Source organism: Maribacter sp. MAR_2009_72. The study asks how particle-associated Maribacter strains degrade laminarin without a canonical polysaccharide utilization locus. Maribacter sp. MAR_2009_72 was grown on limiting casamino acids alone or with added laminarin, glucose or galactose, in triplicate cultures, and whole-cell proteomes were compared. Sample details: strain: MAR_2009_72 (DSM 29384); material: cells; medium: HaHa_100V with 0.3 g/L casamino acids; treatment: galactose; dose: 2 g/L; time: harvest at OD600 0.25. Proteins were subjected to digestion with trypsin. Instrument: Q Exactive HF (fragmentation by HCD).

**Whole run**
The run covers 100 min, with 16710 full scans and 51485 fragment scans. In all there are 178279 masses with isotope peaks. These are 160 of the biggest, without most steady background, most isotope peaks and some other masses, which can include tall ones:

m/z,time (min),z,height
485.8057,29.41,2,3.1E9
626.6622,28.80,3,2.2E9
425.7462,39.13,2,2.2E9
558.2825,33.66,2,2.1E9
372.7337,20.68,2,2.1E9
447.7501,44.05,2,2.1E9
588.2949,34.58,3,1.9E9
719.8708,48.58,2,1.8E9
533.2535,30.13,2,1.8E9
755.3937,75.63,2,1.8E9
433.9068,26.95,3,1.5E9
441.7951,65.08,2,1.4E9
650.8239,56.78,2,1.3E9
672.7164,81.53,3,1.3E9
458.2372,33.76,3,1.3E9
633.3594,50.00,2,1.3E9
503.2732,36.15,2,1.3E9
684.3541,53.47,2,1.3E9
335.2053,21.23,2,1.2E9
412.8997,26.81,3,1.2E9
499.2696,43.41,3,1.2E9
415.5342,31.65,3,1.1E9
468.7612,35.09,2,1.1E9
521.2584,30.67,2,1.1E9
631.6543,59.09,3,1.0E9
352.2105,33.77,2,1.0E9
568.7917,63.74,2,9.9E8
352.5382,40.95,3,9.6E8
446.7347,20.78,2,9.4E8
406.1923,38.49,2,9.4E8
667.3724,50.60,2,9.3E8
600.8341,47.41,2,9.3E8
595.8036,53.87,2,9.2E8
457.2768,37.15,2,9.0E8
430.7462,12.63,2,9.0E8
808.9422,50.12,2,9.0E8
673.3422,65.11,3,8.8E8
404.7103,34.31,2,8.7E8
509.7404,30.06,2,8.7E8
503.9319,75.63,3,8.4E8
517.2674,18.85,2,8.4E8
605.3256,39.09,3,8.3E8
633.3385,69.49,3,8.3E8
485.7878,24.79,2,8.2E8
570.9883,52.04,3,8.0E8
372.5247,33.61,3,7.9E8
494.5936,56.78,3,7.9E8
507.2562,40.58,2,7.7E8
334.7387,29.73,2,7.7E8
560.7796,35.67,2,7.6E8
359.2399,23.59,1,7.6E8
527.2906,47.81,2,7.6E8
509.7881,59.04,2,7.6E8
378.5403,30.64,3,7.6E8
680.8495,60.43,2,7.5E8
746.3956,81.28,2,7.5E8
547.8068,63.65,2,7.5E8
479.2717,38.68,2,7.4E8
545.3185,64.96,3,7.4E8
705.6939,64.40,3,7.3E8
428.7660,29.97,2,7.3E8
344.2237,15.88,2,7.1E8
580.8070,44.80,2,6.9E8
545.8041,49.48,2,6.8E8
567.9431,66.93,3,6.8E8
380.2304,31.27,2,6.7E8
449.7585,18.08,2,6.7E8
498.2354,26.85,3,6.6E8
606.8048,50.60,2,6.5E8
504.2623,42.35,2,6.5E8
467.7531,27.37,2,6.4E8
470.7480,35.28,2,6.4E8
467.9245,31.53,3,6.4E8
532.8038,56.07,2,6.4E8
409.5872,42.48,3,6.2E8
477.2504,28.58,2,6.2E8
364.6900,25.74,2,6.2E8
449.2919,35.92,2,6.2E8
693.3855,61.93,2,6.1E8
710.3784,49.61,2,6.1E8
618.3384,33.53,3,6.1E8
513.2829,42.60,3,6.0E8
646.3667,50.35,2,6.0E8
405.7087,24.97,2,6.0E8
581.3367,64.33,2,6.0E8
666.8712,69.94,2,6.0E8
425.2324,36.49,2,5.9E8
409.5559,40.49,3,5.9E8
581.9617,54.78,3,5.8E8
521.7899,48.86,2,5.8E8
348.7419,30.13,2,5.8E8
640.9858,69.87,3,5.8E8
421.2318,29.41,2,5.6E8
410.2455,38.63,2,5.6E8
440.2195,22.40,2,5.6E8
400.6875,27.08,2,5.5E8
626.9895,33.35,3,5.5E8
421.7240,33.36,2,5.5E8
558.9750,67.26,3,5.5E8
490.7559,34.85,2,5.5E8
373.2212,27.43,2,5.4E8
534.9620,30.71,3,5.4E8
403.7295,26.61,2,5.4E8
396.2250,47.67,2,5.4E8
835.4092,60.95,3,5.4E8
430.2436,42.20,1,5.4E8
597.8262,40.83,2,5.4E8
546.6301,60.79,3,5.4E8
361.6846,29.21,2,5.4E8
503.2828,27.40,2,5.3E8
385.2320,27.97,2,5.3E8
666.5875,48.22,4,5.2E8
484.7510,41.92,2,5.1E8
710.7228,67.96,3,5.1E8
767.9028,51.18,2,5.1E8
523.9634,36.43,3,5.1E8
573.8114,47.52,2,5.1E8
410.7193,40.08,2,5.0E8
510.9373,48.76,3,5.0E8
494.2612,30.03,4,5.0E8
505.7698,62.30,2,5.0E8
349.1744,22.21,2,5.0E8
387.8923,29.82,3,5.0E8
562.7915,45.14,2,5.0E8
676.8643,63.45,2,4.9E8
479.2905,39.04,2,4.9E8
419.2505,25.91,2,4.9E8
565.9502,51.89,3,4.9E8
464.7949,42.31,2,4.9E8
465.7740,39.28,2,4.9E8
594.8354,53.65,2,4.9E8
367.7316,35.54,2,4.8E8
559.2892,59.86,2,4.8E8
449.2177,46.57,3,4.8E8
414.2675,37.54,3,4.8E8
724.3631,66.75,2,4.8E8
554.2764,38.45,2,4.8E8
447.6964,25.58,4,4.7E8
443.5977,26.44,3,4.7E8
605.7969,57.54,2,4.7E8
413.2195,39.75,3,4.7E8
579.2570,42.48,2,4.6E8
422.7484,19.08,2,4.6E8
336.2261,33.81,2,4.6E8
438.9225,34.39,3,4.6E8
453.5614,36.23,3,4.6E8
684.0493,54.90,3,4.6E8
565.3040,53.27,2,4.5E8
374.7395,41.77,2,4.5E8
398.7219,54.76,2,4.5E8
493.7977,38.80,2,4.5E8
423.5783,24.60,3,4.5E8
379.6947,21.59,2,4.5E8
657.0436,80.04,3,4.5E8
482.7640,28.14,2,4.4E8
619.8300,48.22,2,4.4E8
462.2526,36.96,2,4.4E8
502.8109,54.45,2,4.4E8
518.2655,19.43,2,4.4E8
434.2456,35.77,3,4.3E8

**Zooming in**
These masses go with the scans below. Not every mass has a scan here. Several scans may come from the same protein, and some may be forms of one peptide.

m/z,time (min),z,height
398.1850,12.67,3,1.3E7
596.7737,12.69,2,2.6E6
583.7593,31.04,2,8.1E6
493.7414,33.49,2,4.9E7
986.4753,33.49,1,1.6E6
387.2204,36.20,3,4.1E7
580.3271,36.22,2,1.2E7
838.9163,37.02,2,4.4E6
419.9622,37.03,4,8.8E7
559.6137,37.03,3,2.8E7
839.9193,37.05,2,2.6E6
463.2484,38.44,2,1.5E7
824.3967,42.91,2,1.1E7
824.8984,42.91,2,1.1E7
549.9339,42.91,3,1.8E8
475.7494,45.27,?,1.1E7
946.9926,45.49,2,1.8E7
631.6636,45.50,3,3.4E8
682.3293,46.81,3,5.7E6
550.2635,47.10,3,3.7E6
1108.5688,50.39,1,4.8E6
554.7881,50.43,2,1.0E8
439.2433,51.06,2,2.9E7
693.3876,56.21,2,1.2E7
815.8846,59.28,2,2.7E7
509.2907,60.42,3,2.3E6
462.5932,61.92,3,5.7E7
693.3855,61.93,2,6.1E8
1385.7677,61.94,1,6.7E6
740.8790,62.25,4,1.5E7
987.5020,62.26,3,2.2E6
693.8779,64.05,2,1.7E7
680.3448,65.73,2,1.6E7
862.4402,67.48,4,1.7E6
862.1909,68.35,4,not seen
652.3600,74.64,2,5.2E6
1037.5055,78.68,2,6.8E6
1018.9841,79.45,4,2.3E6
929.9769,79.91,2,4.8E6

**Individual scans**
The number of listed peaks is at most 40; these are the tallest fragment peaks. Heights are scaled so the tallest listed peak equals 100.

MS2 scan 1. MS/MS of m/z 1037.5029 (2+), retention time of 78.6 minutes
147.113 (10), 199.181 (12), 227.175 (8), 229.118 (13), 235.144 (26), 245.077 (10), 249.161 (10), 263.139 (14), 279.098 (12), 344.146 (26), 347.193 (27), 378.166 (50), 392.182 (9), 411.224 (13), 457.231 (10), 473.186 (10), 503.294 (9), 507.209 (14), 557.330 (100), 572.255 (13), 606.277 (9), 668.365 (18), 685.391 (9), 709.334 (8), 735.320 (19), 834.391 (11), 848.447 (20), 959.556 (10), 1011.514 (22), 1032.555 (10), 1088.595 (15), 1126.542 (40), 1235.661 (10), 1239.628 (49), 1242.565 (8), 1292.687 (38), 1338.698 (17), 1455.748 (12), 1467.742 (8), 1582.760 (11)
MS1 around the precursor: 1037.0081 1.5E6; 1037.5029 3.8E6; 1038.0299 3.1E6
Suggested sequence: VYDLDEVLDYYQPIAEK at M+1 (prob. 0.99)
Assigned peaks: 147.113 is y1, 347.193 is y3, 557.330 is y5, 685.391 is y6, 848.447 is y7, 1011.514 is y8, 1126.542 is y9, 1239.628 is y10, 1338.698 is y11, 1467.742 is y12, 1582.760 is y13, 263.139 is b2, 378.166 is b3, 606.277 is b5, 735.320 is b6, 834.391 is b7, 668.365 is y6-NH3, 235.144 is a2, 229.118 is int(DL), 245.077 is int(DE), 279.098 is int(YD), 344.146 is int(DLD), 392.182 is int(YDL), 411.224 is int(PIAE), 457.231 is int(LDEV), 473.186 is int(DLDE), 507.209 is int(YDLD)

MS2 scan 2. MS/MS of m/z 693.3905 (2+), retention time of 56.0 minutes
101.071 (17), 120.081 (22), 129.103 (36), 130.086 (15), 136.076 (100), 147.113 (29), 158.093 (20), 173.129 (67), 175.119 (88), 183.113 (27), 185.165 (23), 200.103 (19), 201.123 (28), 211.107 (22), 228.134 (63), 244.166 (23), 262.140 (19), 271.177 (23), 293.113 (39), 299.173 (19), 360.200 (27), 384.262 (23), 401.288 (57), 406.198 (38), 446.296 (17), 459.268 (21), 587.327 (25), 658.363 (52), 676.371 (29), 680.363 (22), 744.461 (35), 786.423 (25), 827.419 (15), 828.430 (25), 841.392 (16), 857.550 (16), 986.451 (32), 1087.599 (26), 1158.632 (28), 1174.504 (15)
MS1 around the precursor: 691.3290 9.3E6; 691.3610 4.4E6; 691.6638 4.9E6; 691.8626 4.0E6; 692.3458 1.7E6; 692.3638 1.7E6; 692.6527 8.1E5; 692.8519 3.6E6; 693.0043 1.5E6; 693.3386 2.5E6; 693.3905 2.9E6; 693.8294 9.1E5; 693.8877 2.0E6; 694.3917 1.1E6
Suggested sequence: INADDIANISVLK (prob. 0.90)
Assigned peaks: 147.113 is y1, 446.296 is y4, 744.461 is y7, 857.550 is y8, 1087.599 is y10, 1158.632 is y11, 228.134 is b2, 299.173 is b3, 129.103 is y1-H2O, 130.086 is y1-NH3, 211.107 is b2-NH3, 271.177 is a3

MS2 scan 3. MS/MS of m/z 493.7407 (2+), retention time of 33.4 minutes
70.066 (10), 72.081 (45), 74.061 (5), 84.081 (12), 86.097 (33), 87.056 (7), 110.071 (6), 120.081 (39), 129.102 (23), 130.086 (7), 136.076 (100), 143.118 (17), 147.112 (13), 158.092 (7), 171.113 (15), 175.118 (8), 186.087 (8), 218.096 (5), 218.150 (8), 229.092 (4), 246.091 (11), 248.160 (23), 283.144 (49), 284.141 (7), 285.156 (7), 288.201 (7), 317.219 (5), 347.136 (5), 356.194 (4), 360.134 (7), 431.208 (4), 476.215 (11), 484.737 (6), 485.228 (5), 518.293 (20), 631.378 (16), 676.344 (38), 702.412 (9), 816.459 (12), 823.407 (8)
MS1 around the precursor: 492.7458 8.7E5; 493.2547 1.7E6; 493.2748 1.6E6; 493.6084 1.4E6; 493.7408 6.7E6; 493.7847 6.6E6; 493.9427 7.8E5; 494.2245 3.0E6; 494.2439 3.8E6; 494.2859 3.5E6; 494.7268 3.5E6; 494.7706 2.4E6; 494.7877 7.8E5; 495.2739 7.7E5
Suggested sequence: YFGGNMVAK (prob. 0.99)
Assigned peaks: 147.112 is y1, 218.150 is y2, 317.219 is y3, 676.344 is y7, 823.407 is y8, 129.102 is y1-H2O, 130.086 is y1-NH3, 283.144 is a2, 484.737 is p-H2O++, 485.228 is p-NH3++, 218.096 is int(NM-CO), 229.092 is int(GGN), 246.091 is int(NM), 360.134 is int(GGNM), 72.081 is immonium V, 84.081 is immonium K-NH3, 87.056 is immonium N, 120.081 is immonium F, 136.076 is immonium Y
Probably mixed in: VANAITELR (2+, m/z 493.78): 171.113 is b2, 175.118 is y1, 285.156 is b3, 288.201 is y2, 356.194 is b4, 518.293 is y4, 631.378 is y5, 702.412 is y6, 816.459 is y7

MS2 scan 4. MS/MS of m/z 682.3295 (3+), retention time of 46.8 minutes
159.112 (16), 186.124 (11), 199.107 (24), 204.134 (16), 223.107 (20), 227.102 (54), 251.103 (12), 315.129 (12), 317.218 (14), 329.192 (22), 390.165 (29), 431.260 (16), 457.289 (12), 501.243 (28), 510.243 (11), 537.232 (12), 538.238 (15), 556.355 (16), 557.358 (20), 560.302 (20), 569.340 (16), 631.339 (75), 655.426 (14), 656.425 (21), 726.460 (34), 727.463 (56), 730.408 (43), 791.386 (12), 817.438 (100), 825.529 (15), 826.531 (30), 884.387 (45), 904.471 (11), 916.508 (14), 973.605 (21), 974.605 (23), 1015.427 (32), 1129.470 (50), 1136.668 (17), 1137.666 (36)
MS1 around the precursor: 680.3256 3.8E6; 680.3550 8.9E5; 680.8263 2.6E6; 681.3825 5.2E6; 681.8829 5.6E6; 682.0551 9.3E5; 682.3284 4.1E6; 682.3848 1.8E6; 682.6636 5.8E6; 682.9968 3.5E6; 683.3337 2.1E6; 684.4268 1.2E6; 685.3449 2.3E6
Suggested sequence: SYIHPDGNMNVSVAENLGK (prob. 0.99)
Assigned peaks: 204.134 is y2, 317.218 is y3, 159.112 is y3++, 431.260 is y4, 560.302 is y5, 631.339 is y6, 730.408 is y7, 817.438 is y8, 916.508 is y9, 251.103 is b2, 501.243 is b4, 884.387 is b8, 1015.427 is b9, 1129.470 is b10, 186.124 is y2-H2O, 223.107 is a2, 315.129 is int(AEN)

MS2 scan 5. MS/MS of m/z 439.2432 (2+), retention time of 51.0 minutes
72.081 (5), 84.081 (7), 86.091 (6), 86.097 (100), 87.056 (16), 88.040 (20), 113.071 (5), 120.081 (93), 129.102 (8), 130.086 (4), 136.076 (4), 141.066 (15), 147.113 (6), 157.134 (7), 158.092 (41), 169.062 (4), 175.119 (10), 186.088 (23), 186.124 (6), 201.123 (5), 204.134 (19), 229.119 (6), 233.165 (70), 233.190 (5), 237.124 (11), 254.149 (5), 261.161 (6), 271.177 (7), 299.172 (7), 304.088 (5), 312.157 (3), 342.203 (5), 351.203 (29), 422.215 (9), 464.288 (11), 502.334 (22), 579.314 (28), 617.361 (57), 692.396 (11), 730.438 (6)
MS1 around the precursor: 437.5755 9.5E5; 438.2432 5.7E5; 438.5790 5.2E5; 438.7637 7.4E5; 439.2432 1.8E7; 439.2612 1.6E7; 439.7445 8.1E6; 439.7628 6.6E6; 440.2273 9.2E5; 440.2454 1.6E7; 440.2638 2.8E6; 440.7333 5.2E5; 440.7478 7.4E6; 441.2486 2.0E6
Suggested sequence: NAIDIFGK (prob. 0.99)
Assigned peaks: 147.113 is y1, 204.134 is y2, 351.203 is y3, 464.288 is y4, 579.314 is y5, 692.396 is y6, 186.088 is b2, 299.172 is b3, 129.102 is y1-H2O, 130.086 is y1-NH3, 186.124 is y2-H2O, 169.062 is b2-NH3, 87.056 is a1, 158.092 is a2, 271.177 is a3, 201.123 is int(ID-CO), 229.119 is int(ID), 233.165 is int(IF-CO), 261.161 is int(IF), 342.203 is int(IDI), 84.081 is immonium K-NH3, 86.097 is immonium L/I, 88.040 is immonium D, 120.081 is immonium F

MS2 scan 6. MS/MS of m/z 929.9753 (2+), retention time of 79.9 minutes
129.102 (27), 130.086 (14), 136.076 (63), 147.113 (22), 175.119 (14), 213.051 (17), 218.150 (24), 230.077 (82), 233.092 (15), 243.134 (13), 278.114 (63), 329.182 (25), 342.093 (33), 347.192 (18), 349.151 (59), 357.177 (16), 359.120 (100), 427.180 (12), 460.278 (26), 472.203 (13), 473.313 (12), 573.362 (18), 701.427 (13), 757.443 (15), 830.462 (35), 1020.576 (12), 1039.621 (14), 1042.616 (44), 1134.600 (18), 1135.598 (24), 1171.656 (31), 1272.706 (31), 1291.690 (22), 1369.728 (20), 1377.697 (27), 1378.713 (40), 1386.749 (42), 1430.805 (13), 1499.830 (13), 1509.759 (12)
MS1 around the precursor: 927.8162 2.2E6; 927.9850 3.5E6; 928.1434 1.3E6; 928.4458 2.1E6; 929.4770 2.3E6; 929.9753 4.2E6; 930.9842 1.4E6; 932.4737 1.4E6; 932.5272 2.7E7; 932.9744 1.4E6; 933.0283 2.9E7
Suggested sequence: DNELNTEIVEQLLEAK at M+1 (prob. 0.99)
Assigned peaks: 147.113 is y1, 218.150 is y2, 347.192 is y3, 460.278 is y4, 573.362 is y5, 830.462 is y7, 1042.616 is y9, 1171.656 is y10, 1272.706 is y11, 1386.749 is y12, 1499.830 is y13, 230.077 is b2, 359.120 is b3, 472.203 is b4, 129.102 is y1-H2O, 130.086 is y1-NH3, 329.182 is y3-H2O, 1369.728 is y12-NH3, 213.051 is b2-NH3, 342.093 is b3-NH3, 243.134 is int(EL), 357.177 is int(NEL)

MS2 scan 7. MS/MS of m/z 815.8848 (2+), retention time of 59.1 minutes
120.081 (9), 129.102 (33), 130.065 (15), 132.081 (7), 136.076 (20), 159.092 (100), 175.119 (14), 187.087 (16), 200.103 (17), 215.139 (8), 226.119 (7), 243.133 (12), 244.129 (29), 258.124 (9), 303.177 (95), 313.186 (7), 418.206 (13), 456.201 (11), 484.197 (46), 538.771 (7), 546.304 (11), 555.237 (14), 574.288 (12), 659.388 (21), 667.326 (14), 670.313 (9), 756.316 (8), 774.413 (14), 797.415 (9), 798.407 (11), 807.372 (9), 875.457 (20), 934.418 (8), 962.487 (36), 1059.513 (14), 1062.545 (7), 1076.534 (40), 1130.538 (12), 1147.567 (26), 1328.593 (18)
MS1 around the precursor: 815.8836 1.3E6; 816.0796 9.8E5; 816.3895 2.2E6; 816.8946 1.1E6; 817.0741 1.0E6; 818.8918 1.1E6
Suggested sequence: (-17.03)-QWWANSTDLKDQR (prob. 0.99)
Assigned peaks: 175.119 is y1, 303.177 is y2, 418.206 is y3, 546.304 is y4, 659.388 is y5, 774.413 is y6, 875.457 is y7, 962.487 is y8, 1076.534 is y9, 538.771 is y9++, 1147.567 is y10, 574.288 is y10++, 667.326 is y11++, 484.197 is b3, 555.237 is b4, 756.316 is b6, 1328.593 is b11, 1059.513 is y9-NH3, 1130.538 is y10-NH3, 456.201 is a3, 807.372 is p-NH3++, 244.129 is int(KD), 258.124 is int(WA), 159.092 is immonium W

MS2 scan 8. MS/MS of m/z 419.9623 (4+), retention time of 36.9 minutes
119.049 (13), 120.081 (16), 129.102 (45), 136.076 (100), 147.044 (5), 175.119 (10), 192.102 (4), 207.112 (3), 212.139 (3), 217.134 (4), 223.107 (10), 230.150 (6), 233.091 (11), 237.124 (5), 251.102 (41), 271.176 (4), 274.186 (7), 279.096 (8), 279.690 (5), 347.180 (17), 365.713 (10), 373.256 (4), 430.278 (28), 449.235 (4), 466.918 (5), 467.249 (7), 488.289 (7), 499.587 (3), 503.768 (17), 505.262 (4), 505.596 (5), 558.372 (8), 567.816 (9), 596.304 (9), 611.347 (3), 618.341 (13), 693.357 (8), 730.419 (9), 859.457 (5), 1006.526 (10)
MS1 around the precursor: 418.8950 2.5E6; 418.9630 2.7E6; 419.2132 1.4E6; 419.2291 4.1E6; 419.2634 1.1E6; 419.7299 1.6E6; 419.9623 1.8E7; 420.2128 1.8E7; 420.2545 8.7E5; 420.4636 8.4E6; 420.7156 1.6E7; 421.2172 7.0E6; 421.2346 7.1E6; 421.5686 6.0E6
Suggested sequence: YDYTKFEGDKGVVR (prob. 0.99)
Assigned peaks: 175.119 is y1, 274.186 is y2, 373.256 is y3, 430.278 is y4, 558.372 is y5, 279.690 is y5++, 730.419 is y7, 365.713 is y7++, 859.457 is y8, 1006.526 is y9, 503.768 is y9++, 567.816 is y10++, 618.341 is y11++, 466.918 is y12+++, 505.262 is y13+++, 279.096 is b2, 271.176 is y5-NH3++, 251.102 is a2, 212.139 is int(TK-H2O), 230.150 is int(TK), 120.081 is immonium F, 136.076 is immonium Y, 467.249 is y12+++ isotope, 505.596 is y13+++ isotope

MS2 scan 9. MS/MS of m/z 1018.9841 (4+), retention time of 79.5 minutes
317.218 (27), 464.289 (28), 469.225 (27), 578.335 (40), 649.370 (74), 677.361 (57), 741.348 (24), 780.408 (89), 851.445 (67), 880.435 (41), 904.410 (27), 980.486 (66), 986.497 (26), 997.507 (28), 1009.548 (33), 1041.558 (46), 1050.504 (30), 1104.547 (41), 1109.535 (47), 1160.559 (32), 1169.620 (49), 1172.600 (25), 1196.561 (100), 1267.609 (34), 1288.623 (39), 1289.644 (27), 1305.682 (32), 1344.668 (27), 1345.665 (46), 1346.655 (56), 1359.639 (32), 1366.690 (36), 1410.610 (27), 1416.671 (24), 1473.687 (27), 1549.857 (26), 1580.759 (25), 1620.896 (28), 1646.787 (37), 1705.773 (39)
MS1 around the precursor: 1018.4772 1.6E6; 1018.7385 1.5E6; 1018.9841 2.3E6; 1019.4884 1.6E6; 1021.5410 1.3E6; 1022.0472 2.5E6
Suggested sequence: AKNWGFTGLEYVSQLYNPELESANYSEEAMANFVAK at M+2 (prob. 0.80); AKNWGFTGLEYVSQLYN(+0.98)PELESANYSEEAMANFVAK at M+1 (prob. 0.05)
The 1 Da shift has two readings: isotope or deamidation.
Assigned peaks under the best match: 317.218 is y3, 464.289 is y4, 578.335 is y5, 649.370 is y6, 780.408 is y7, 851.445 is y8, 980.486 is y9, 1109.535 is y10, 1196.561 is y11, 1359.639 is y12, 1473.687 is y13, 1050.504 is y19++, 1104.547 is b10, 1267.609 is b11, 1366.690 is b12, 986.497 is b17++

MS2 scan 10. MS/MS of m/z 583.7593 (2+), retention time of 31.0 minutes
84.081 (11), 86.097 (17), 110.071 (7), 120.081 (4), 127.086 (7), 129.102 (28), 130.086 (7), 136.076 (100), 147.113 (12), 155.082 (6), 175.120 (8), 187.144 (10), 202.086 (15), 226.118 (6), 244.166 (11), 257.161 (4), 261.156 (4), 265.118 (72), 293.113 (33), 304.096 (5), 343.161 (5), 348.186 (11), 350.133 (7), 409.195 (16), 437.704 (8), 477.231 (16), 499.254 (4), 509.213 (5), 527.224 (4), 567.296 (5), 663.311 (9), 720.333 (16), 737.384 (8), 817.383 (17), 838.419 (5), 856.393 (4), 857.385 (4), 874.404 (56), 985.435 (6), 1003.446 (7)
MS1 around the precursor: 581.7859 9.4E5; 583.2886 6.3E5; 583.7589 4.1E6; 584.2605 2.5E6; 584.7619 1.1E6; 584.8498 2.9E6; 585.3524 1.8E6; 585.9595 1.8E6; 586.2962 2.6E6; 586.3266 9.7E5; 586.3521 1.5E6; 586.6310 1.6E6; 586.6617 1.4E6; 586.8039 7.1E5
Suggested sequence: YEGPGWESNK (prob. 0.99)
Assigned peaks: 147.113 is y1, 261.156 is y2, 348.186 is y3, 477.231 is y4, 663.311 is y5, 720.333 is y6, 817.383 is y7, 409.195 is y7++, 874.404 is y8, 437.704 is y8++, 1003.446 is y9, 293.113 is b2, 350.133 is b3, 129.102 is y1-H2O, 130.086 is y1-NH3, 856.393 is y8-H2O, 857.385 is y8-NH3, 985.435 is y9-H2O, 265.118 is a2, 127.086 is int(GP-CO), 155.082 is int(GP), 84.081 is immonium K-NH3, 136.076 is immonium Y

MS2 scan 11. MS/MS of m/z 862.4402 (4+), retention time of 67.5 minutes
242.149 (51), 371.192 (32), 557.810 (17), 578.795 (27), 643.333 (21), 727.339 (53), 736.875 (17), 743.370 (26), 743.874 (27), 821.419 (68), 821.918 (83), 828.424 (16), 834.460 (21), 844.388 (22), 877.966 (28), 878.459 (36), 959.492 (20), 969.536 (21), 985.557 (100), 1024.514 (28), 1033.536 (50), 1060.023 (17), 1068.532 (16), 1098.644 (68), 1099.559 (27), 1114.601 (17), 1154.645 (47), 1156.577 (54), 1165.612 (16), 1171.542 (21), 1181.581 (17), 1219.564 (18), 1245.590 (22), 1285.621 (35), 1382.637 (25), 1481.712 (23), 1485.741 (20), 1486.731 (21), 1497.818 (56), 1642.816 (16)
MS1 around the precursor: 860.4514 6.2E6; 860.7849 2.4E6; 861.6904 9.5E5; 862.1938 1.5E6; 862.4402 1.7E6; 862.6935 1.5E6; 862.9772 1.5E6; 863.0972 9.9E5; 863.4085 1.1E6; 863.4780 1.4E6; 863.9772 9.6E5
Suggested sequence: LGAELTELKQDQAEYIGVTVEGPFKPEYYR at M+3 (prob. 0.50); LGAELTELKQDQ(+0.98)AEYIGVTVEGPFKPEYYR at M+2 (prob. 0.25); LGAELTELKQ(+0.98)DQAEYIGVTVEGPFKPEYYR at M+2 (prob. 0.15)
The 1 Da shift has two readings: isotope or deamidation.
Assigned peaks under the best match: 727.339 is y5, 1099.559 is y8, 1156.577 is y9, 578.795 is y9++, 1285.621 is y10, 1485.741 is y12, 743.370 is y12++, 821.419 is y14++, 877.966 is y15++, 959.492 is y16++, 242.149 is b3, 371.192 is b4, 743.874 is y12++ isotope, 821.918 is y14++ isotope

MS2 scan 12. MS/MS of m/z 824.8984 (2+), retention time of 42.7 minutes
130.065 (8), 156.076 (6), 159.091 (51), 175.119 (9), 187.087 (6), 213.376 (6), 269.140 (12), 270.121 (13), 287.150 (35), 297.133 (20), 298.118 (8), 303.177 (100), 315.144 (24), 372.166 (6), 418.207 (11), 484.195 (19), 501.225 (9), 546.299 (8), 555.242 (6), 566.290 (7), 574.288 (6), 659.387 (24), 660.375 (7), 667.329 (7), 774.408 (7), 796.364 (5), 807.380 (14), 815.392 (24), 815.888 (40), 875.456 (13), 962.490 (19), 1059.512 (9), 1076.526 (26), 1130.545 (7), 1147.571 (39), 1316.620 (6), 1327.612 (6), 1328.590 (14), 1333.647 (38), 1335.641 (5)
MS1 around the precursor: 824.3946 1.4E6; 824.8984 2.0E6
Suggested sequence: QWWANSTDLKDQR at M+1 (prob. 0.99)
Assigned peaks: 175.119 is y1, 303.177 is y2, 418.207 is y3, 546.299 is y4, 659.387 is y5, 774.408 is y6, 875.456 is y7, 962.490 is y8, 1076.526 is y9, 1147.571 is y10, 574.288 is y10++, 1333.647 is y11, 667.329 is y11++, 315.144 is b2, 501.225 is b3, 1059.512 is y9-NH3, 1130.545 is y10-NH3, 1316.620 is y11-NH3, 297.133 is b2-H2O, 298.118 is b2-NH3, 484.195 is b3-NH3, 1327.612 is b11-H2O, 1328.590 is b11-NH3, 287.150 is a2, 815.392 is p-H2O++, 815.888 is p-NH3++, 372.166 is int(WAN), 159.091 is immonium W

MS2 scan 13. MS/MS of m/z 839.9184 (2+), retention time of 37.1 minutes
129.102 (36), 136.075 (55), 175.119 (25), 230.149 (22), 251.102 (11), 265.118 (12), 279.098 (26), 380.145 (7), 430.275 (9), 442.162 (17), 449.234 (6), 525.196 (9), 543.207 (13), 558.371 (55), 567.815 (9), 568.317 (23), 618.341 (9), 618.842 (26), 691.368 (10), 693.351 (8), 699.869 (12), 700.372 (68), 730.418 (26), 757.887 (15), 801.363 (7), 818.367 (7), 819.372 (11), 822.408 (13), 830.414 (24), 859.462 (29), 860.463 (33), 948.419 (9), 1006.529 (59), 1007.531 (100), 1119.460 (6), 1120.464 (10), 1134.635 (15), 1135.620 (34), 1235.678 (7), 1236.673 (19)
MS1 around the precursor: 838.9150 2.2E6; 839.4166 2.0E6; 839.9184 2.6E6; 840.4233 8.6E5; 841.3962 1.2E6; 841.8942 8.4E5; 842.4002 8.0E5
Suggested sequence: YDYTKFEGDKGVVR at M+2 (prob. 0.99)
Assigned peaks: 175.119 is y1, 430.275 is y4, 558.371 is y5, 730.418 is y7, 859.462 is y8, 1006.529 is y9, 1134.635 is y10, 567.815 is y10++, 1235.678 is y11, 618.341 is y11++, 699.869 is y12++, 279.098 is b2, 442.162 is b3, 543.207 is b4, 818.367 is b6, 1119.460 is b9, 525.196 is b4-H2O, 251.102 is a2, 230.149 is int(TK), 265.118 is int(YT), 380.145 is int(DYT), 136.075 is immonium Y, 568.317 is y10++ isotope, 618.842 is y11++ isotope, 700.372 is y12++ isotope, 819.372 is b6 isotope, 860.463 is y8 isotope, 1007.531 is y9 isotope, 1120.464 is b9 isotope, 1236.673 is y11 isotope

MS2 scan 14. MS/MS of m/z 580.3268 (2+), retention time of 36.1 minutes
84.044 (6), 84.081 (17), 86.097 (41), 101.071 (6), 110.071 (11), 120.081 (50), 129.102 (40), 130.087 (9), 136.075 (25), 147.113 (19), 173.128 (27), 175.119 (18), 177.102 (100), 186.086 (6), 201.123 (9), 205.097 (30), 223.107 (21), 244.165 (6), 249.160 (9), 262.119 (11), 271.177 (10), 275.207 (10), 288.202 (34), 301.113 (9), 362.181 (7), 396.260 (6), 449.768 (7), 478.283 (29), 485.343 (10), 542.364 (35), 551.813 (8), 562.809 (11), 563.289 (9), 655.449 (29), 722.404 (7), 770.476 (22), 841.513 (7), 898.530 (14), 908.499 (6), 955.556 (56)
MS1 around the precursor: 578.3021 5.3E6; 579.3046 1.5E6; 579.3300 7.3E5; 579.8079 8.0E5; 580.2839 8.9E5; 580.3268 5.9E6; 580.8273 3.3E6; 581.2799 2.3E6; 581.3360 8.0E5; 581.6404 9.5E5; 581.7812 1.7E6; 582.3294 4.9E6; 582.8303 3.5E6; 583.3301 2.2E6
Suggested sequence: GFGGADIGPLKK (prob. 0.99)
Assigned peaks: 147.113 is y1, 275.207 is y2, 485.343 is y4, 542.364 is y5, 655.449 is y6, 770.476 is y7, 841.513 is y8, 898.530 is y9, 449.768 is y9++, 955.556 is y10, 478.283 is y10++, 551.813 is y11++, 205.097 is b2, 262.119 is b3, 129.102 is y1-H2O, 130.087 is y1-NH3, 177.102 is a2, 186.086 is int(GGA), 301.113 is int(GGAD), 396.260 is int(GPLK), 84.081 is immonium K-NH3, 86.097 is immonium L/I, 120.081 is immonium F

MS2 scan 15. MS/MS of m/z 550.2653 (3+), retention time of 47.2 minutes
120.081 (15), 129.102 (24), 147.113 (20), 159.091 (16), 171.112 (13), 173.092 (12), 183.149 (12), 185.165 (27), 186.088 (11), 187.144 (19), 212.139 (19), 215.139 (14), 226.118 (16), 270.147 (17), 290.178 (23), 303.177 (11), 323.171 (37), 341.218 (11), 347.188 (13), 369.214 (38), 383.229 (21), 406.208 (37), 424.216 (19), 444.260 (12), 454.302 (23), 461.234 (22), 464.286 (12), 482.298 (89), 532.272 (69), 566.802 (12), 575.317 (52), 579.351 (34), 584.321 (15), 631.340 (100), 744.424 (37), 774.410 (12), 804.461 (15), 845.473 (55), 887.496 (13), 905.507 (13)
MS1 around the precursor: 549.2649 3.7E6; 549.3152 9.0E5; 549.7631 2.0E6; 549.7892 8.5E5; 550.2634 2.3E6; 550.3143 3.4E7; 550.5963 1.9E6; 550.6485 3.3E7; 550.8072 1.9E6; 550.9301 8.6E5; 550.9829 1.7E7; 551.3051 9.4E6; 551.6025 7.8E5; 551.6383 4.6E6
Suggested sequence: QWWANSTDLKDQR at M+1 (prob. 0.25); QWWAN(+0.98)STDLKDQR (prob. 0.10)
The 1 Da shift has two readings: isotope or deamidation.
Assigned peaks under the best match: 303.177 is y2, 774.410 is y6, 159.091 is immonium W

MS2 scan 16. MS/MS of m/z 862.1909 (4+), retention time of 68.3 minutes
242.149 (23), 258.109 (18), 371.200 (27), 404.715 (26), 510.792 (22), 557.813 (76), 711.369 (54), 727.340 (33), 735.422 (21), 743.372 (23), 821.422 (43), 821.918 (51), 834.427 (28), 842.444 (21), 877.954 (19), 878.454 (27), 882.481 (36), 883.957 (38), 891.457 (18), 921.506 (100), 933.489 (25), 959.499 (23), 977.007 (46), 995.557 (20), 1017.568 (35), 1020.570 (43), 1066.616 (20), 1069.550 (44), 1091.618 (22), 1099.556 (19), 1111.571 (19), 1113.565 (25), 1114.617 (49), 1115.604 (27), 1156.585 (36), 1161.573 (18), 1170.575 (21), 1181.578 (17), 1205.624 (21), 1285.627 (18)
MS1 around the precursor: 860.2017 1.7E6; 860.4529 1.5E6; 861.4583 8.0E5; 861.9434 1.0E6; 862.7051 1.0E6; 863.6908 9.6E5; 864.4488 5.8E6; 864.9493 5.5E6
Suggested sequence: LGAELTELKQDQAEYIGVTVEGPFKPEYYR at M+2 (prob. 0.85)
Assigned peaks: 727.340 is y5, 1099.556 is y8, 1156.585 is y9, 1285.627 is y10, 743.372 is y12++, 821.422 is y14++, 877.954 is y15++, 959.499 is y16++, 242.149 is b3, 821.918 is y14++ isotope, 878.454 is y15++ isotope

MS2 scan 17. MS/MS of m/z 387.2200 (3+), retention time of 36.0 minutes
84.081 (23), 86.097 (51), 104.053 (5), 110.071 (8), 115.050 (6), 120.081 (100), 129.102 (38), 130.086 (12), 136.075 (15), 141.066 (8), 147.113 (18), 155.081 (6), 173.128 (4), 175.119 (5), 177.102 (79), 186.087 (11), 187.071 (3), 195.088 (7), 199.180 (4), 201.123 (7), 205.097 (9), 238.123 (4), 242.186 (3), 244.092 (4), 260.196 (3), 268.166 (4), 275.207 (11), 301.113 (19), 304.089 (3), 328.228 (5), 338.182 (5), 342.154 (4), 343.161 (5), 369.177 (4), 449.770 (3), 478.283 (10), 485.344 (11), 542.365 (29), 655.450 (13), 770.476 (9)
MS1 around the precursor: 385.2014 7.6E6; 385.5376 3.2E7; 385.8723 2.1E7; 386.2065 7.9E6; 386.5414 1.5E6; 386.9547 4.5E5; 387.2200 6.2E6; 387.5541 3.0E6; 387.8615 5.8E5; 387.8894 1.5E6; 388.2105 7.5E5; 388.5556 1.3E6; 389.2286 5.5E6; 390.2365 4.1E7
The same neutral mass as scan 14, in a different charge state and at about the same time. Shared peaks include that scan's y1, y2, y4, y5, y6, y7, y9++ and y10++.
Suggested sequence: GFGGADIGPLKK (prob. 0.99)
Assigned peaks: 147.113 is y1, 275.207 is y2, 485.344 is y4, 542.365 is y5, 655.450 is y6, 328.228 is y6++, 770.476 is y7, 449.770 is y9++, 478.283 is y10++, 205.097 is b2, 129.102 is y1-H2O, 130.086 is y1-NH3, 177.102 is a2, 115.050 is int(GG), 155.081 is int(GP), 186.087 is int(GGA), 187.071 is int(AD), 242.186 is int(LK), 244.092 is int(GAD), 268.166 is int(IGP), 301.113 is int(GGAD), 84.081 is immonium K-NH3, 86.097 is immonium L/I, 120.081 is immonium F

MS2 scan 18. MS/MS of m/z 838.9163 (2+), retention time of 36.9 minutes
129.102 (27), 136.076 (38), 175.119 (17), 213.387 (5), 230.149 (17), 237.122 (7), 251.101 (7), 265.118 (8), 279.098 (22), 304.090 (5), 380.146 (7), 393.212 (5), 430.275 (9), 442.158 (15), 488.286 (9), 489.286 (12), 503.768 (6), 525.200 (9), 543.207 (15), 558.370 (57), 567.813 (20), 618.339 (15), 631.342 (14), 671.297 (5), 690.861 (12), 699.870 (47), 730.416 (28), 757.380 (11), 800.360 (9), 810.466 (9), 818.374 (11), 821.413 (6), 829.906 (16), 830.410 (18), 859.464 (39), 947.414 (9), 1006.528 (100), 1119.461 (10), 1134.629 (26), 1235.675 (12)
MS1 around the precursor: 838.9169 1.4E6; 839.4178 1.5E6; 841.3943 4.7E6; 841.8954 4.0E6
The same neutral mass as scan 8, at another charge and at about the same time. The peaks in common include that scan's y4, y5, y7, y8, y9, y9++, y10++ and y11++.
Suggested sequence: YDYTKFEGDKGVVR (prob. 0.99)
Assigned peaks: 175.119 is y1, 430.275 is y4, 558.370 is y5, 730.416 is y7, 859.464 is y8, 1006.528 is y9, 503.768 is y9++, 1134.629 is y10, 567.813 is y10++, 1235.675 is y11, 618.339 is y11++, 699.870 is y12++, 757.380 is y13++, 279.098 is b2, 442.158 is b3, 543.207 is b4, 671.297 is b5, 818.374 is b6, 947.414 is b7, 1119.461 is b9, 690.861 is y12-H2O++, 525.200 is b4-H2O, 800.360 is b6-H2O, 251.101 is a2, 829.906 is p-H2O++, 830.410 is p-NH3++, 230.149 is int(TK), 237.122 is int(YT-CO), 265.118 is int(YT), 380.146 is int(DYT), 393.212 is int(YTK), 136.076 is immonium Y

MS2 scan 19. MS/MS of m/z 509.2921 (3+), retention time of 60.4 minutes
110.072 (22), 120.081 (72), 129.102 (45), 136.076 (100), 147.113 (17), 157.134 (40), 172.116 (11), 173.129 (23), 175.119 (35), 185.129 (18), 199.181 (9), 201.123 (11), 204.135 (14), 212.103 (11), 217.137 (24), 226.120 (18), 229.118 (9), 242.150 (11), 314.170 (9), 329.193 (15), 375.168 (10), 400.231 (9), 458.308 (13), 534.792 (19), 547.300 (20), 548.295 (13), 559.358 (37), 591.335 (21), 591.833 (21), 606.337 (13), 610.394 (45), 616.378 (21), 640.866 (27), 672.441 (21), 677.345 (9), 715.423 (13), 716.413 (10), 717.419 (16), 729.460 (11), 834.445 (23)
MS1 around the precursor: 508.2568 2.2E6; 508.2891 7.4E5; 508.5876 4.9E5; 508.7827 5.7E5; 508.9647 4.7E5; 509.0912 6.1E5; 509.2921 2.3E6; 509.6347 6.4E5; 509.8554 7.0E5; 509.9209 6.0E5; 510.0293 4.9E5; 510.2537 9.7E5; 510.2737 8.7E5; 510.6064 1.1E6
Suggested sequence: none found

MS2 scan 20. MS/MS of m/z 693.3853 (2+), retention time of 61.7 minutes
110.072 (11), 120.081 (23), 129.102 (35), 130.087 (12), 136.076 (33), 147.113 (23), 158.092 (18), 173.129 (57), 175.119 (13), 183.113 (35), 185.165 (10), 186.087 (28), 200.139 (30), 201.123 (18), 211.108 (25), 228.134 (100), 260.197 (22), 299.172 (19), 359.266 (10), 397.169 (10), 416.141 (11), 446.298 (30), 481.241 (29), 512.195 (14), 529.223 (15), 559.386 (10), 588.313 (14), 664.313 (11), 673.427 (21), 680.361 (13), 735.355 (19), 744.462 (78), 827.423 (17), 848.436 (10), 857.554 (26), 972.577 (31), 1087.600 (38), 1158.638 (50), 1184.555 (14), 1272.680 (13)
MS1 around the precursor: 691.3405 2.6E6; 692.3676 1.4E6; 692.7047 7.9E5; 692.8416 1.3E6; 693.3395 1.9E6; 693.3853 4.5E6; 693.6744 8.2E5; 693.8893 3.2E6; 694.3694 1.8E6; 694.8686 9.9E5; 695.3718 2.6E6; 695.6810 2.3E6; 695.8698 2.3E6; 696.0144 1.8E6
Same precursor as scan 2, but 6 min later. The peaks in common include that scan's b2, b3, y1, y4, y7, y8, y10 and y11.
Suggested sequence: INADDIANISVLK (prob. 0.99)
Assigned peaks: 147.113 is y1, 260.197 is y2, 359.266 is y3, 446.298 is y4, 559.386 is y5, 673.427 is y6, 744.462 is y7, 857.554 is y8, 972.577 is y9, 1087.600 is y10, 1158.638 is y11, 1272.680 is y12, 228.134 is b2, 299.172 is b3, 529.223 is b5, 129.102 is y1-H2O, 130.087 is y1-NH3, 211.108 is b2-NH3, 397.169 is b4-NH3, 512.195 is b5-NH3, 200.139 is a2, 158.092 is int(NA-CO), 173.129 is int(IS-CO), 183.113 is int(IS-H2O), 186.087 is int(NA), 201.123 is int(IS), 416.141 is int(NADD)

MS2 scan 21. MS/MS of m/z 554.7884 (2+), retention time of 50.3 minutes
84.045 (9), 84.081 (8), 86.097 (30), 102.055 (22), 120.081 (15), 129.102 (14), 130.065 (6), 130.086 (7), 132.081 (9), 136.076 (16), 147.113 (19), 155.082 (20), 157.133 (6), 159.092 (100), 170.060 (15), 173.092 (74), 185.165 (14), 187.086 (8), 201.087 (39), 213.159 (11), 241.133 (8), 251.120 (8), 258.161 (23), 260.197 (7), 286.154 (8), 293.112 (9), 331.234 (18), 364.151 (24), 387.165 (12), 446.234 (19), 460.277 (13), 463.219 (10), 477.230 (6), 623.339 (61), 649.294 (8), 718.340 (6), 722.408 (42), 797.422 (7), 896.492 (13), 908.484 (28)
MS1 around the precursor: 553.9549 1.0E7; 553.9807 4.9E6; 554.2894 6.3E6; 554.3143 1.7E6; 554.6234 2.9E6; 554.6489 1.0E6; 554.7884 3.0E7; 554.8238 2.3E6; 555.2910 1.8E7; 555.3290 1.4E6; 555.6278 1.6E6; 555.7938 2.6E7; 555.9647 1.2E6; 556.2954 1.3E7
Suggested sequence: AEWVYEAIK (prob. 0.99)
Assigned peaks: 147.113 is y1, 260.197 is y2, 331.234 is y3, 460.277 is y4, 623.339 is y5, 722.408 is y6, 908.484 is y7, 201.087 is b2, 387.165 is b3, 649.294 is b5, 129.102 is y1-H2O, 130.086 is y1-NH3, 446.234 is y7-NH3++, 173.092 is a2, 258.161 is int(WV-CO), 286.154 is int(WV), 293.112 is int(YE), 364.151 is int(YEA), 463.219 is int(VYEA), 84.045 is immonium E-H2O, 84.081 is immonium K-NH3, 86.097 is immonium L/I, 102.055 is immonium E, 136.076 is immonium Y, 159.092 is immonium W

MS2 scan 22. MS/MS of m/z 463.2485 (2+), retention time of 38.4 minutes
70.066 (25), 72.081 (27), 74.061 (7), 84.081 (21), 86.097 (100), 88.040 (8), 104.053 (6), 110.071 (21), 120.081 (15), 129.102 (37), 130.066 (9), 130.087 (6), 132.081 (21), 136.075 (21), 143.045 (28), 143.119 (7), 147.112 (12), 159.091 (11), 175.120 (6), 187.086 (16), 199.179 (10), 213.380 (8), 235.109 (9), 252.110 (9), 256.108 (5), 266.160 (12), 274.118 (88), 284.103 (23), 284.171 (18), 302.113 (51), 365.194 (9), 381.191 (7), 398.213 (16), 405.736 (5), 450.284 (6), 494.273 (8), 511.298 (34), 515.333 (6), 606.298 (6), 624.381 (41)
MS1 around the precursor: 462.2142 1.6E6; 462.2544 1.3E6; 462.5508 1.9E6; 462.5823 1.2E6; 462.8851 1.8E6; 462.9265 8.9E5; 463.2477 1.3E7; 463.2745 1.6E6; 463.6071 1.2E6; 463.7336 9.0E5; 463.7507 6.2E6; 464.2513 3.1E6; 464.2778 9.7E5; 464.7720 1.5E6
Suggested sequence: DWILNHK (prob. 0.99)
Assigned peaks: 147.112 is y1, 284.171 is y2, 398.213 is y3, 511.298 is y4, 624.381 is y5, 405.736 is y6++, 302.113 is b2, 129.102 is y1-H2O, 130.087 is y1-NH3, 266.160 is y2-H2O, 381.191 is y3-NH3, 494.273 is y4-NH3, 284.103 is b2-H2O, 88.040 is a1, 274.118 is a2, 252.110 is int(NH), 365.194 is int(LNH), 84.081 is immonium K-NH3, 86.097 is immonium L/I, 110.071 is immonium H, 159.091 is immonium W

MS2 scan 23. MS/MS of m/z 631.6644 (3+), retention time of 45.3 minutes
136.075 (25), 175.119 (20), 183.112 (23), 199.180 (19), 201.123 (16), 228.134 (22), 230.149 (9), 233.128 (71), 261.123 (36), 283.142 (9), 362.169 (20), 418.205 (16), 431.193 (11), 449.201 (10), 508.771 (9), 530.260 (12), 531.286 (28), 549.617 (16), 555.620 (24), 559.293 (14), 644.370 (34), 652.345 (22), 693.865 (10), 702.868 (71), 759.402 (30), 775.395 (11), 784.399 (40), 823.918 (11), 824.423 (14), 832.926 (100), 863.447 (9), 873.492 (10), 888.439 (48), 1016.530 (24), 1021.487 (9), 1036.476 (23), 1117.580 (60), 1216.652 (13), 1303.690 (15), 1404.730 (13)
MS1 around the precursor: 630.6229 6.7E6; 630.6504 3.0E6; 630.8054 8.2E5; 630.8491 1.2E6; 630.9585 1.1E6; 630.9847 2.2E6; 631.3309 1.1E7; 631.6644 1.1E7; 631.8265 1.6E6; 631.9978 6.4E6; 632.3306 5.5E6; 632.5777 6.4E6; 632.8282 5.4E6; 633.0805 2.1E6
Suggested sequence: GAVPYTSVTKEDILNER at M+1 (prob. 0.99)
Assigned peaks: 175.119 is y1, 418.205 is y3, 531.286 is y4, 644.370 is y5, 759.402 is y6, 888.439 is y7, 1016.530 is y8, 508.771 is y8++, 1117.580 is y9, 559.293 is y9++, 1216.652 is y10, 1303.690 is y11, 652.345 is y11++, 1404.730 is y12, 702.868 is y12++, 784.399 is y13++, 832.926 is y14++, 555.620 is y14+++, 228.134 is b3, 775.395 is b8, 693.865 is y12-H2O++, 823.918 is y14-H2O++, 183.112 is int(VT-H2O), 201.123 is int(VT), 230.149 is int(TK), 233.128 is int(PY-CO), 261.123 is int(PY), 362.169 is int(PYT), 449.201 is int(PYTS), 136.075 is immonium Y, 824.423 is y14-H2O++ isotope

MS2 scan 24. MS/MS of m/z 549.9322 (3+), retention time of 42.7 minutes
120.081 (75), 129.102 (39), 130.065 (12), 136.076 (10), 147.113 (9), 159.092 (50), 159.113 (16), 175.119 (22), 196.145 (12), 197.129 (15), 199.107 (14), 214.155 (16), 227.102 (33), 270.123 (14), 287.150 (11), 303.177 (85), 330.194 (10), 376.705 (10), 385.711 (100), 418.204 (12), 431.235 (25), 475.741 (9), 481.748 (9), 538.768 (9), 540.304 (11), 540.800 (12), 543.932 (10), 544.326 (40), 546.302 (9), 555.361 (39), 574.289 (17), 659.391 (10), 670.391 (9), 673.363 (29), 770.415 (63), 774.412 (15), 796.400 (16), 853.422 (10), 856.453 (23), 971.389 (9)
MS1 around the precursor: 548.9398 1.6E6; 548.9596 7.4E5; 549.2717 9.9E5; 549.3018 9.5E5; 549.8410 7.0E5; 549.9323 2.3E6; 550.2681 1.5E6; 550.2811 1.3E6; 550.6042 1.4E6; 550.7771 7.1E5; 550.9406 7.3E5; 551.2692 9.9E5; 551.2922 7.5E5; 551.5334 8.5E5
Against scan 7, the neutral mass is about 17.02 Da heavier. The peaks in common include that scan's y1, y2, y3, y4, y5, y6, y9++ and y10++.
Suggested sequence: QWWANSTDLKDQR (prob. 0.99)
Assigned peaks: 175.119 is y1, 303.177 is y2, 418.204 is y3, 546.302 is y4, 659.391 is y5, 330.194 is y5++, 774.412 is y6, 481.748 is y8++, 538.768 is y9++, 574.289 is y10++, 971.389 is b8-H2O, 287.150 is a2, 543.932 is p-H2O+++, 159.092 is immonium W

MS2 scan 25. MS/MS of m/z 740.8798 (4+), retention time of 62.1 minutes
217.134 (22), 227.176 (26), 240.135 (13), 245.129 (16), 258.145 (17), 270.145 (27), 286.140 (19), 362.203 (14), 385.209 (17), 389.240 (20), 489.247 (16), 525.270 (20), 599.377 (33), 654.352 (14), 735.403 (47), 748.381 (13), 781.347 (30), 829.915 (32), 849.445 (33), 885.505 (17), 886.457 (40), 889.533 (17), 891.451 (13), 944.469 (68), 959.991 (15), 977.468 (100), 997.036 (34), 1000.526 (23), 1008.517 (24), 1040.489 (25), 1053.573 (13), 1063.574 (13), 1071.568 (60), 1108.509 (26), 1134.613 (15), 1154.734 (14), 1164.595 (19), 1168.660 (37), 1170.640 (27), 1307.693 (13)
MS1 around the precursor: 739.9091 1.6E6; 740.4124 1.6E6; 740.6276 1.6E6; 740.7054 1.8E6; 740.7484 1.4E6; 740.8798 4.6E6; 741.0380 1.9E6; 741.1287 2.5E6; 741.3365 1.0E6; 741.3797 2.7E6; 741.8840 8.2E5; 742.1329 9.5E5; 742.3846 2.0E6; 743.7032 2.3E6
Suggested sequence: SSISEKPTNPFLYGMHVADATNPILEK at M+1 (prob. 0.99)
Assigned peaks: 389.240 is y3, 599.377 is y5, 885.505 is y8, 1000.526 is y9, 1071.568 is y10, 1170.640 is y11, 1307.693 is y12, 654.352 is y12++, 748.381 is y14++, 829.915 is y15++, 886.457 is y16++, 959.991 is y17++, 1008.517 is y18++, 1164.595 is y21++, 891.451 is y24+++, 944.469 is b9, 258.145 is y2-H2O, 270.145 is b3-H2O, 217.134 is int(PF-CO), 227.176 is int(IL), 245.129 is int(PF), 286.140 is int(VAD)

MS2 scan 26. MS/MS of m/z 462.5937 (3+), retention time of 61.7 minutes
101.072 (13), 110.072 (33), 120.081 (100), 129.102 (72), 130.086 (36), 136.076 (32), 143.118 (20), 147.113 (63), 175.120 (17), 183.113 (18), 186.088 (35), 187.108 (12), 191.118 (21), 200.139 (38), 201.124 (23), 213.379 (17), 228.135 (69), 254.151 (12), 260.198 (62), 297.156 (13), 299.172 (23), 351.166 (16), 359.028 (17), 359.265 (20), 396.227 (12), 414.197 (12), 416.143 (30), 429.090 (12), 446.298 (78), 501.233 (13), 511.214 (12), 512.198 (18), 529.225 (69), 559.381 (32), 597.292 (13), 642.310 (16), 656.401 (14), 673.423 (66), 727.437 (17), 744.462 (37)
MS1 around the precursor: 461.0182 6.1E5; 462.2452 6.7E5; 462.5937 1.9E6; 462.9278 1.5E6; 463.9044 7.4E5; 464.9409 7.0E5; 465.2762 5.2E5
The same neutral mass as scan 20, at another charge and at about the same time. Shared peaks include scan 20's b5, y1, y2, y3, y4, y5, y6 and y7.
Suggested sequence: INADDIANISVLK (prob. 0.99)
Assigned peaks: 147.113 is y1, 260.198 is y2, 359.265 is y3, 446.298 is y4, 559.381 is y5, 673.423 is y6, 744.462 is y7, 228.135 is b2, 299.172 is b3, 414.197 is b4, 529.225 is b5, 642.310 is b6, 129.102 is y1-H2O, 130.086 is y1-NH3, 656.401 is y6-NH3, 727.437 is y7-NH3, 511.214 is b5-H2O, 512.198 is b5-NH3, 200.139 is a2, 501.233 is a5, 183.113 is int(IS-H2O), 186.088 is int(NA), 187.108 is int(SV), 201.124 is int(IS), 416.143 is int(NADD)

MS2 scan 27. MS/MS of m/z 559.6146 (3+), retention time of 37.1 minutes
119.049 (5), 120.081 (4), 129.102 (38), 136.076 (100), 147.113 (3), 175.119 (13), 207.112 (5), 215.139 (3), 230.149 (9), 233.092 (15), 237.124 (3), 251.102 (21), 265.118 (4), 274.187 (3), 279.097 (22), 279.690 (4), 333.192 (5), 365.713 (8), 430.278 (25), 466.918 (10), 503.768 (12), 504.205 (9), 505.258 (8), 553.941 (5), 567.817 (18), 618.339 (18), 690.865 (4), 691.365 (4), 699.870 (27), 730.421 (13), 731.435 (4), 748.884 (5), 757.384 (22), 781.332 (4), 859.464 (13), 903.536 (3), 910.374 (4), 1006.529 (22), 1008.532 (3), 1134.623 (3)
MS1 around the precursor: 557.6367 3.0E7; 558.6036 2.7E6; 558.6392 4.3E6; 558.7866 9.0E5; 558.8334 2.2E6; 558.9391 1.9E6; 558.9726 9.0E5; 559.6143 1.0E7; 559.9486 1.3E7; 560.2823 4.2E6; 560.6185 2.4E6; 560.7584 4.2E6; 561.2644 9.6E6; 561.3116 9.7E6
Same neutral mass as scan 8, in a different charge state and at about the same time. The peaks in common include scan 8's y7++, y8, y9, y9++, y10++, y11++, y12+++ and y13+++.
Suggested sequence: YDYTKFEGDKGVVR (prob. 0.99)
Assigned peaks: 175.119 is y1, 274.187 is y2, 430.278 is y4, 279.690 is y5++, 730.421 is y7, 365.713 is y7++, 859.464 is y8, 1006.529 is y9, 503.768 is y9++, 1134.623 is y10, 567.817 is y10++, 618.339 is y11++, 699.870 is y12++, 466.918 is y12+++, 757.384 is y13++, 505.258 is y13+++, 279.097 is b2, 690.865 is y12-H2O++, 251.102 is a2, 553.941 is p-NH3+++, 230.149 is int(TK), 237.124 is int(YT-CO), 265.118 is int(YT), 120.081 is immonium F, 136.076 is immonium Y, 691.365 is y12-H2O++ isotope

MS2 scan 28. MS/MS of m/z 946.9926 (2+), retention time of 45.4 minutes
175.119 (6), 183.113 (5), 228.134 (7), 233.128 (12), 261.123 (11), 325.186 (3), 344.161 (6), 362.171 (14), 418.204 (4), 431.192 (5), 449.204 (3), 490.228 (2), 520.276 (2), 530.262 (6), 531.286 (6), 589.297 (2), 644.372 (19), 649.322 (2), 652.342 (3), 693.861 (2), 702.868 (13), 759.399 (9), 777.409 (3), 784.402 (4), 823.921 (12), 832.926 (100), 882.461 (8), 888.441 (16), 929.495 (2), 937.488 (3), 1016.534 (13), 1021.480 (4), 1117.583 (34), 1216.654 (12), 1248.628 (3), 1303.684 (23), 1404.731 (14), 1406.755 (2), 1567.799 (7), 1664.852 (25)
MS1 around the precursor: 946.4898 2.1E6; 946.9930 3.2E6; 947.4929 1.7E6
Suggested sequence: GAVPYTSVTKEDILNER at M+1 (prob. 0.99)
Assigned peaks: 175.119 is y1, 418.204 is y3, 531.286 is y4, 644.372 is y5, 759.399 is y6, 888.441 is y7, 1016.534 is y8, 1117.583 is y9, 1216.654 is y10, 1303.684 is y11, 652.342 is y11++, 1404.731 is y12, 702.868 is y12++, 1567.799 is y13, 784.402 is y13++, 1664.852 is y14, 832.926 is y14++, 882.461 is y15++, 228.134 is b3, 325.186 is b4, 589.297 is b6, 693.861 is y12-H2O++, 823.921 is y14-H2O++, 937.488 is p-H2O++, 233.128 is int(PY-CO), 261.123 is int(PY), 344.161 is int(PYT-H2O), 362.171 is int(PYT), 449.204 is int(PYTS), 649.322 is int(PYTSVT)

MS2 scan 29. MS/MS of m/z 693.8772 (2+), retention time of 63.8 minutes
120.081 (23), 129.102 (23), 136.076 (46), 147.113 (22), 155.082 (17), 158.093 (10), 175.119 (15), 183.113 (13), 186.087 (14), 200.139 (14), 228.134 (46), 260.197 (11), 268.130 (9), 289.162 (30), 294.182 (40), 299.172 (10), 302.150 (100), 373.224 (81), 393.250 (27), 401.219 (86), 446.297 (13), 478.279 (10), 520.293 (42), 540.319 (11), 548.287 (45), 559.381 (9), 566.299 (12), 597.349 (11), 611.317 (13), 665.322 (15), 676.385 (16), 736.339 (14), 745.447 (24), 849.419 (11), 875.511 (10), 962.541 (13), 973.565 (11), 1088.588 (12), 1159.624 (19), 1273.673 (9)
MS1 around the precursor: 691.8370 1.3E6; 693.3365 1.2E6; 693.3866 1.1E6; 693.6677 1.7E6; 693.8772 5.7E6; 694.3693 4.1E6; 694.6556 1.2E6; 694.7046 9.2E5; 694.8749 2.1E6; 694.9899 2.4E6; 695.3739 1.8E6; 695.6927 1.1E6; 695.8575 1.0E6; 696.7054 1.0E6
Against scan 2, the neutral mass is about 0.97 Da heavier. Shared peaks include scan 2's b2, b3, y1 and y4. Moved by the same mass: that scan's y7 to 745.447, y10 to 1088.588, y11 to 1159.624.
Suggested sequence: INADDIAN(+0.98)ISVLK (prob. 0.98)
Assigned peaks: 147.113 is y1, 260.197 is y2, 446.297 is y4, 559.381 is y5, 745.447 is y7, 373.224 is y7++, 973.565 is y9, 1088.588 is y10, 1159.624 is y11, 1273.673 is y12, 228.134 is b2, 299.172 is b3, 129.102 is y1-H2O, 478.279 is y9-H2O++, 200.139 is a2

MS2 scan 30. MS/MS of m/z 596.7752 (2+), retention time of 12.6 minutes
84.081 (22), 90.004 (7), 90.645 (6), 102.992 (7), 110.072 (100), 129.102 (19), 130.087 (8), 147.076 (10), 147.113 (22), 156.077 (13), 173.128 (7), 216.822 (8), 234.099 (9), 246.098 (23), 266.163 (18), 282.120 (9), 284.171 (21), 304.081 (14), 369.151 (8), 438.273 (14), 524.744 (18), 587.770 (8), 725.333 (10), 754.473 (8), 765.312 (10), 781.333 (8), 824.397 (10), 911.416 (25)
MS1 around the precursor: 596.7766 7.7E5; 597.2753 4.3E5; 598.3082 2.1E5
Suggested sequence: GSHSVDYYHK (prob. 0.99)
Assigned peaks: 147.113 is y1, 284.171 is y2, 725.333 is y5, 824.397 is y6, 911.416 is y7, 524.744 is y8++, 282.120 is b3, 369.151 is b4, 129.102 is y1-H2O, 130.087 is y1-NH3, 266.163 is y2-H2O, 587.770 is p-H2O++, 84.081 is immonium K-NH3, 110.072 is immonium H

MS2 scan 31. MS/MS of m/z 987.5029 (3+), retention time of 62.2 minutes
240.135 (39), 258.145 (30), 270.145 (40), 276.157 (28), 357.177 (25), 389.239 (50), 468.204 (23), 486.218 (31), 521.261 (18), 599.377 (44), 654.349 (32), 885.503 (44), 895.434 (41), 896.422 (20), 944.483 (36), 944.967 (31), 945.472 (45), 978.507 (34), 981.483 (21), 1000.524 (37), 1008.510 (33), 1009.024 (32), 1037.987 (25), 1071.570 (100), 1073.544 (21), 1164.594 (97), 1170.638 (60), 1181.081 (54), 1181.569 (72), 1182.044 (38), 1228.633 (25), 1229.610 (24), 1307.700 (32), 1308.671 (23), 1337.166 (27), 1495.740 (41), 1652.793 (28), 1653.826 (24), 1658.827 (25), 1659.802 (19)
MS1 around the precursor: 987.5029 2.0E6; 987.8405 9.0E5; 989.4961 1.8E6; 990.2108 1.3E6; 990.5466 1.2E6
Suggested sequence: SSISEKPTNPFLYGMHVADATNPILEK at M+1 (prob. 0.99)
Assigned peaks: 276.157 is y2, 389.239 is y3, 599.377 is y5, 885.503 is y8, 1000.524 is y9, 1071.570 is y10, 1170.638 is y11, 1307.700 is y12, 654.349 is y12++, 1495.740 is y14, 1658.827 is y15, 1008.510 is y18++, 1164.594 is y21++, 1228.633 is y22++, 944.483 is b9, 521.261 is b10++, 1652.793 is b15, 895.434 is b16++, 944.967 is b17++, 1037.987 is b19++, 1181.081 is b22++, 1229.610 is b23++, 258.145 is y2-H2O, 270.145 is b3-H2O, 357.177 is b4-H2O, 486.218 is b5-H2O, 981.483 is p-NH3+++, 945.472 is b17++ isotope

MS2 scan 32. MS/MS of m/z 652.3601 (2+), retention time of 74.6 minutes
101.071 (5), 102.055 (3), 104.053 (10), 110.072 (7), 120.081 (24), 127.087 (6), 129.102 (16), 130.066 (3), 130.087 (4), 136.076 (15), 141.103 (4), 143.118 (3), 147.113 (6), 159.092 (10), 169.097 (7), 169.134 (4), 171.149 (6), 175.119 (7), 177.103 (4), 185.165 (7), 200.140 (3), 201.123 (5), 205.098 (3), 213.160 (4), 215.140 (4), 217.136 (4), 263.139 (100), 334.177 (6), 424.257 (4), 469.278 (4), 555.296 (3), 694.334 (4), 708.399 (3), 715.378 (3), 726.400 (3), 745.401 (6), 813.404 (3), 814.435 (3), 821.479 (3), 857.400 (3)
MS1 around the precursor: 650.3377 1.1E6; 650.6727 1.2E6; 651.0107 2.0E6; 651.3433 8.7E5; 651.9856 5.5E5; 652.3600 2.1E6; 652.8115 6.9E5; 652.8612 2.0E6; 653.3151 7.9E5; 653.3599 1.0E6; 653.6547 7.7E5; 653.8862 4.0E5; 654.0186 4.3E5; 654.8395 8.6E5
Suggested sequence: VIGQAVGTLMAPF (prob. 0.80)
Assigned peaks: 263.139 is y2, 334.177 is y3, 213.160 is b2, 469.278 is b5, 708.399 is b8-H2O, 185.165 is a2, 141.103 is int(AP-CO), 169.097 is int(AP), 215.140 is int(TL), 101.071 is immonium Q, 104.053 is immonium M, 120.081 is immonium F

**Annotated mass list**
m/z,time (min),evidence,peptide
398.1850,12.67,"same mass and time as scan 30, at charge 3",GSHSVDYYHK
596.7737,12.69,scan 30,GSHSVDYYHK
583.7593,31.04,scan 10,YEGPGWESNK
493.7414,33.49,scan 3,YFGGNMVAK
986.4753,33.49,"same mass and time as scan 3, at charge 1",YFGGNMVAK
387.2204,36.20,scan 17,GFGGADIGPLKK
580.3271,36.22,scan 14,GFGGADIGPLKK
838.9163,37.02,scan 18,YDYTKFEGDKGVVR
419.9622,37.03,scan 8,YDYTKFEGDKGVVR
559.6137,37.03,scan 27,YDYTKFEGDKGVVR
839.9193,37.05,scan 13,YDYTKFEGDKGVVR at M+2
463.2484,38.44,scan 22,DWILNHK
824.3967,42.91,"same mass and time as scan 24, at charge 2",QWWANSTDLKDQR
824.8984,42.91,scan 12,QWWANSTDLKDQR at M+1
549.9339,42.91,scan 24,QWWANSTDLKDQR
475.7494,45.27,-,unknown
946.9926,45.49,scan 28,GAVPYTSVTKEDILNER at M+1
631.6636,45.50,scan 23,GAVPYTSVTKEDILNER at M+1
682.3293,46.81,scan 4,SYIHPDGNMNVSVAENLGK
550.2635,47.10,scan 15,QWWANSTDLKDQR at M+1 (only a guess)
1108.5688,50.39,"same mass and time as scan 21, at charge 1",AEWVYEAIK
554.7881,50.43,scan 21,AEWVYEAIK
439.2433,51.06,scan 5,NAIDIFGK
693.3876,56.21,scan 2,INADDIANISVLK
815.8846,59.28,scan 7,(-17.03)-QWWANSTDLKDQR
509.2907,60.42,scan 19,unknown
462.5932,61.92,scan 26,INADDIANISVLK
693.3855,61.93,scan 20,INADDIANISVLK
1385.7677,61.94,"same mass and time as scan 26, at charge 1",INADDIANISVLK
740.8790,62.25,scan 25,SSISEKPTNPFLYGMHVADATNPILEK at M+1
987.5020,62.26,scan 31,SSISEKPTNPFLYGMHVADATNPILEK at M+1
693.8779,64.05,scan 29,INADDIAN(+0.98)ISVLK
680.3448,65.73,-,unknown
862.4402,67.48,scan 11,LGAELTELKQDQAEYIGVTVEGPFKPEYYR at M+3 (uncertain)
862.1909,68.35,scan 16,LGAELTELKQDQAEYIGVTVEGPFKPEYYR at M+2
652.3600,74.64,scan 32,VIGQAVGTLMAPF (uncertain)
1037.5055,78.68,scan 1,VYDLDEVLDYYQPIAEK at M+1
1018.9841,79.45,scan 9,AKNWGFTGLEYVSQLYNPELESANYSEEAMANFVAK at M+2 (uncertain)
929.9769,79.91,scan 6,DNELNTEIVEQLLEAK at M+1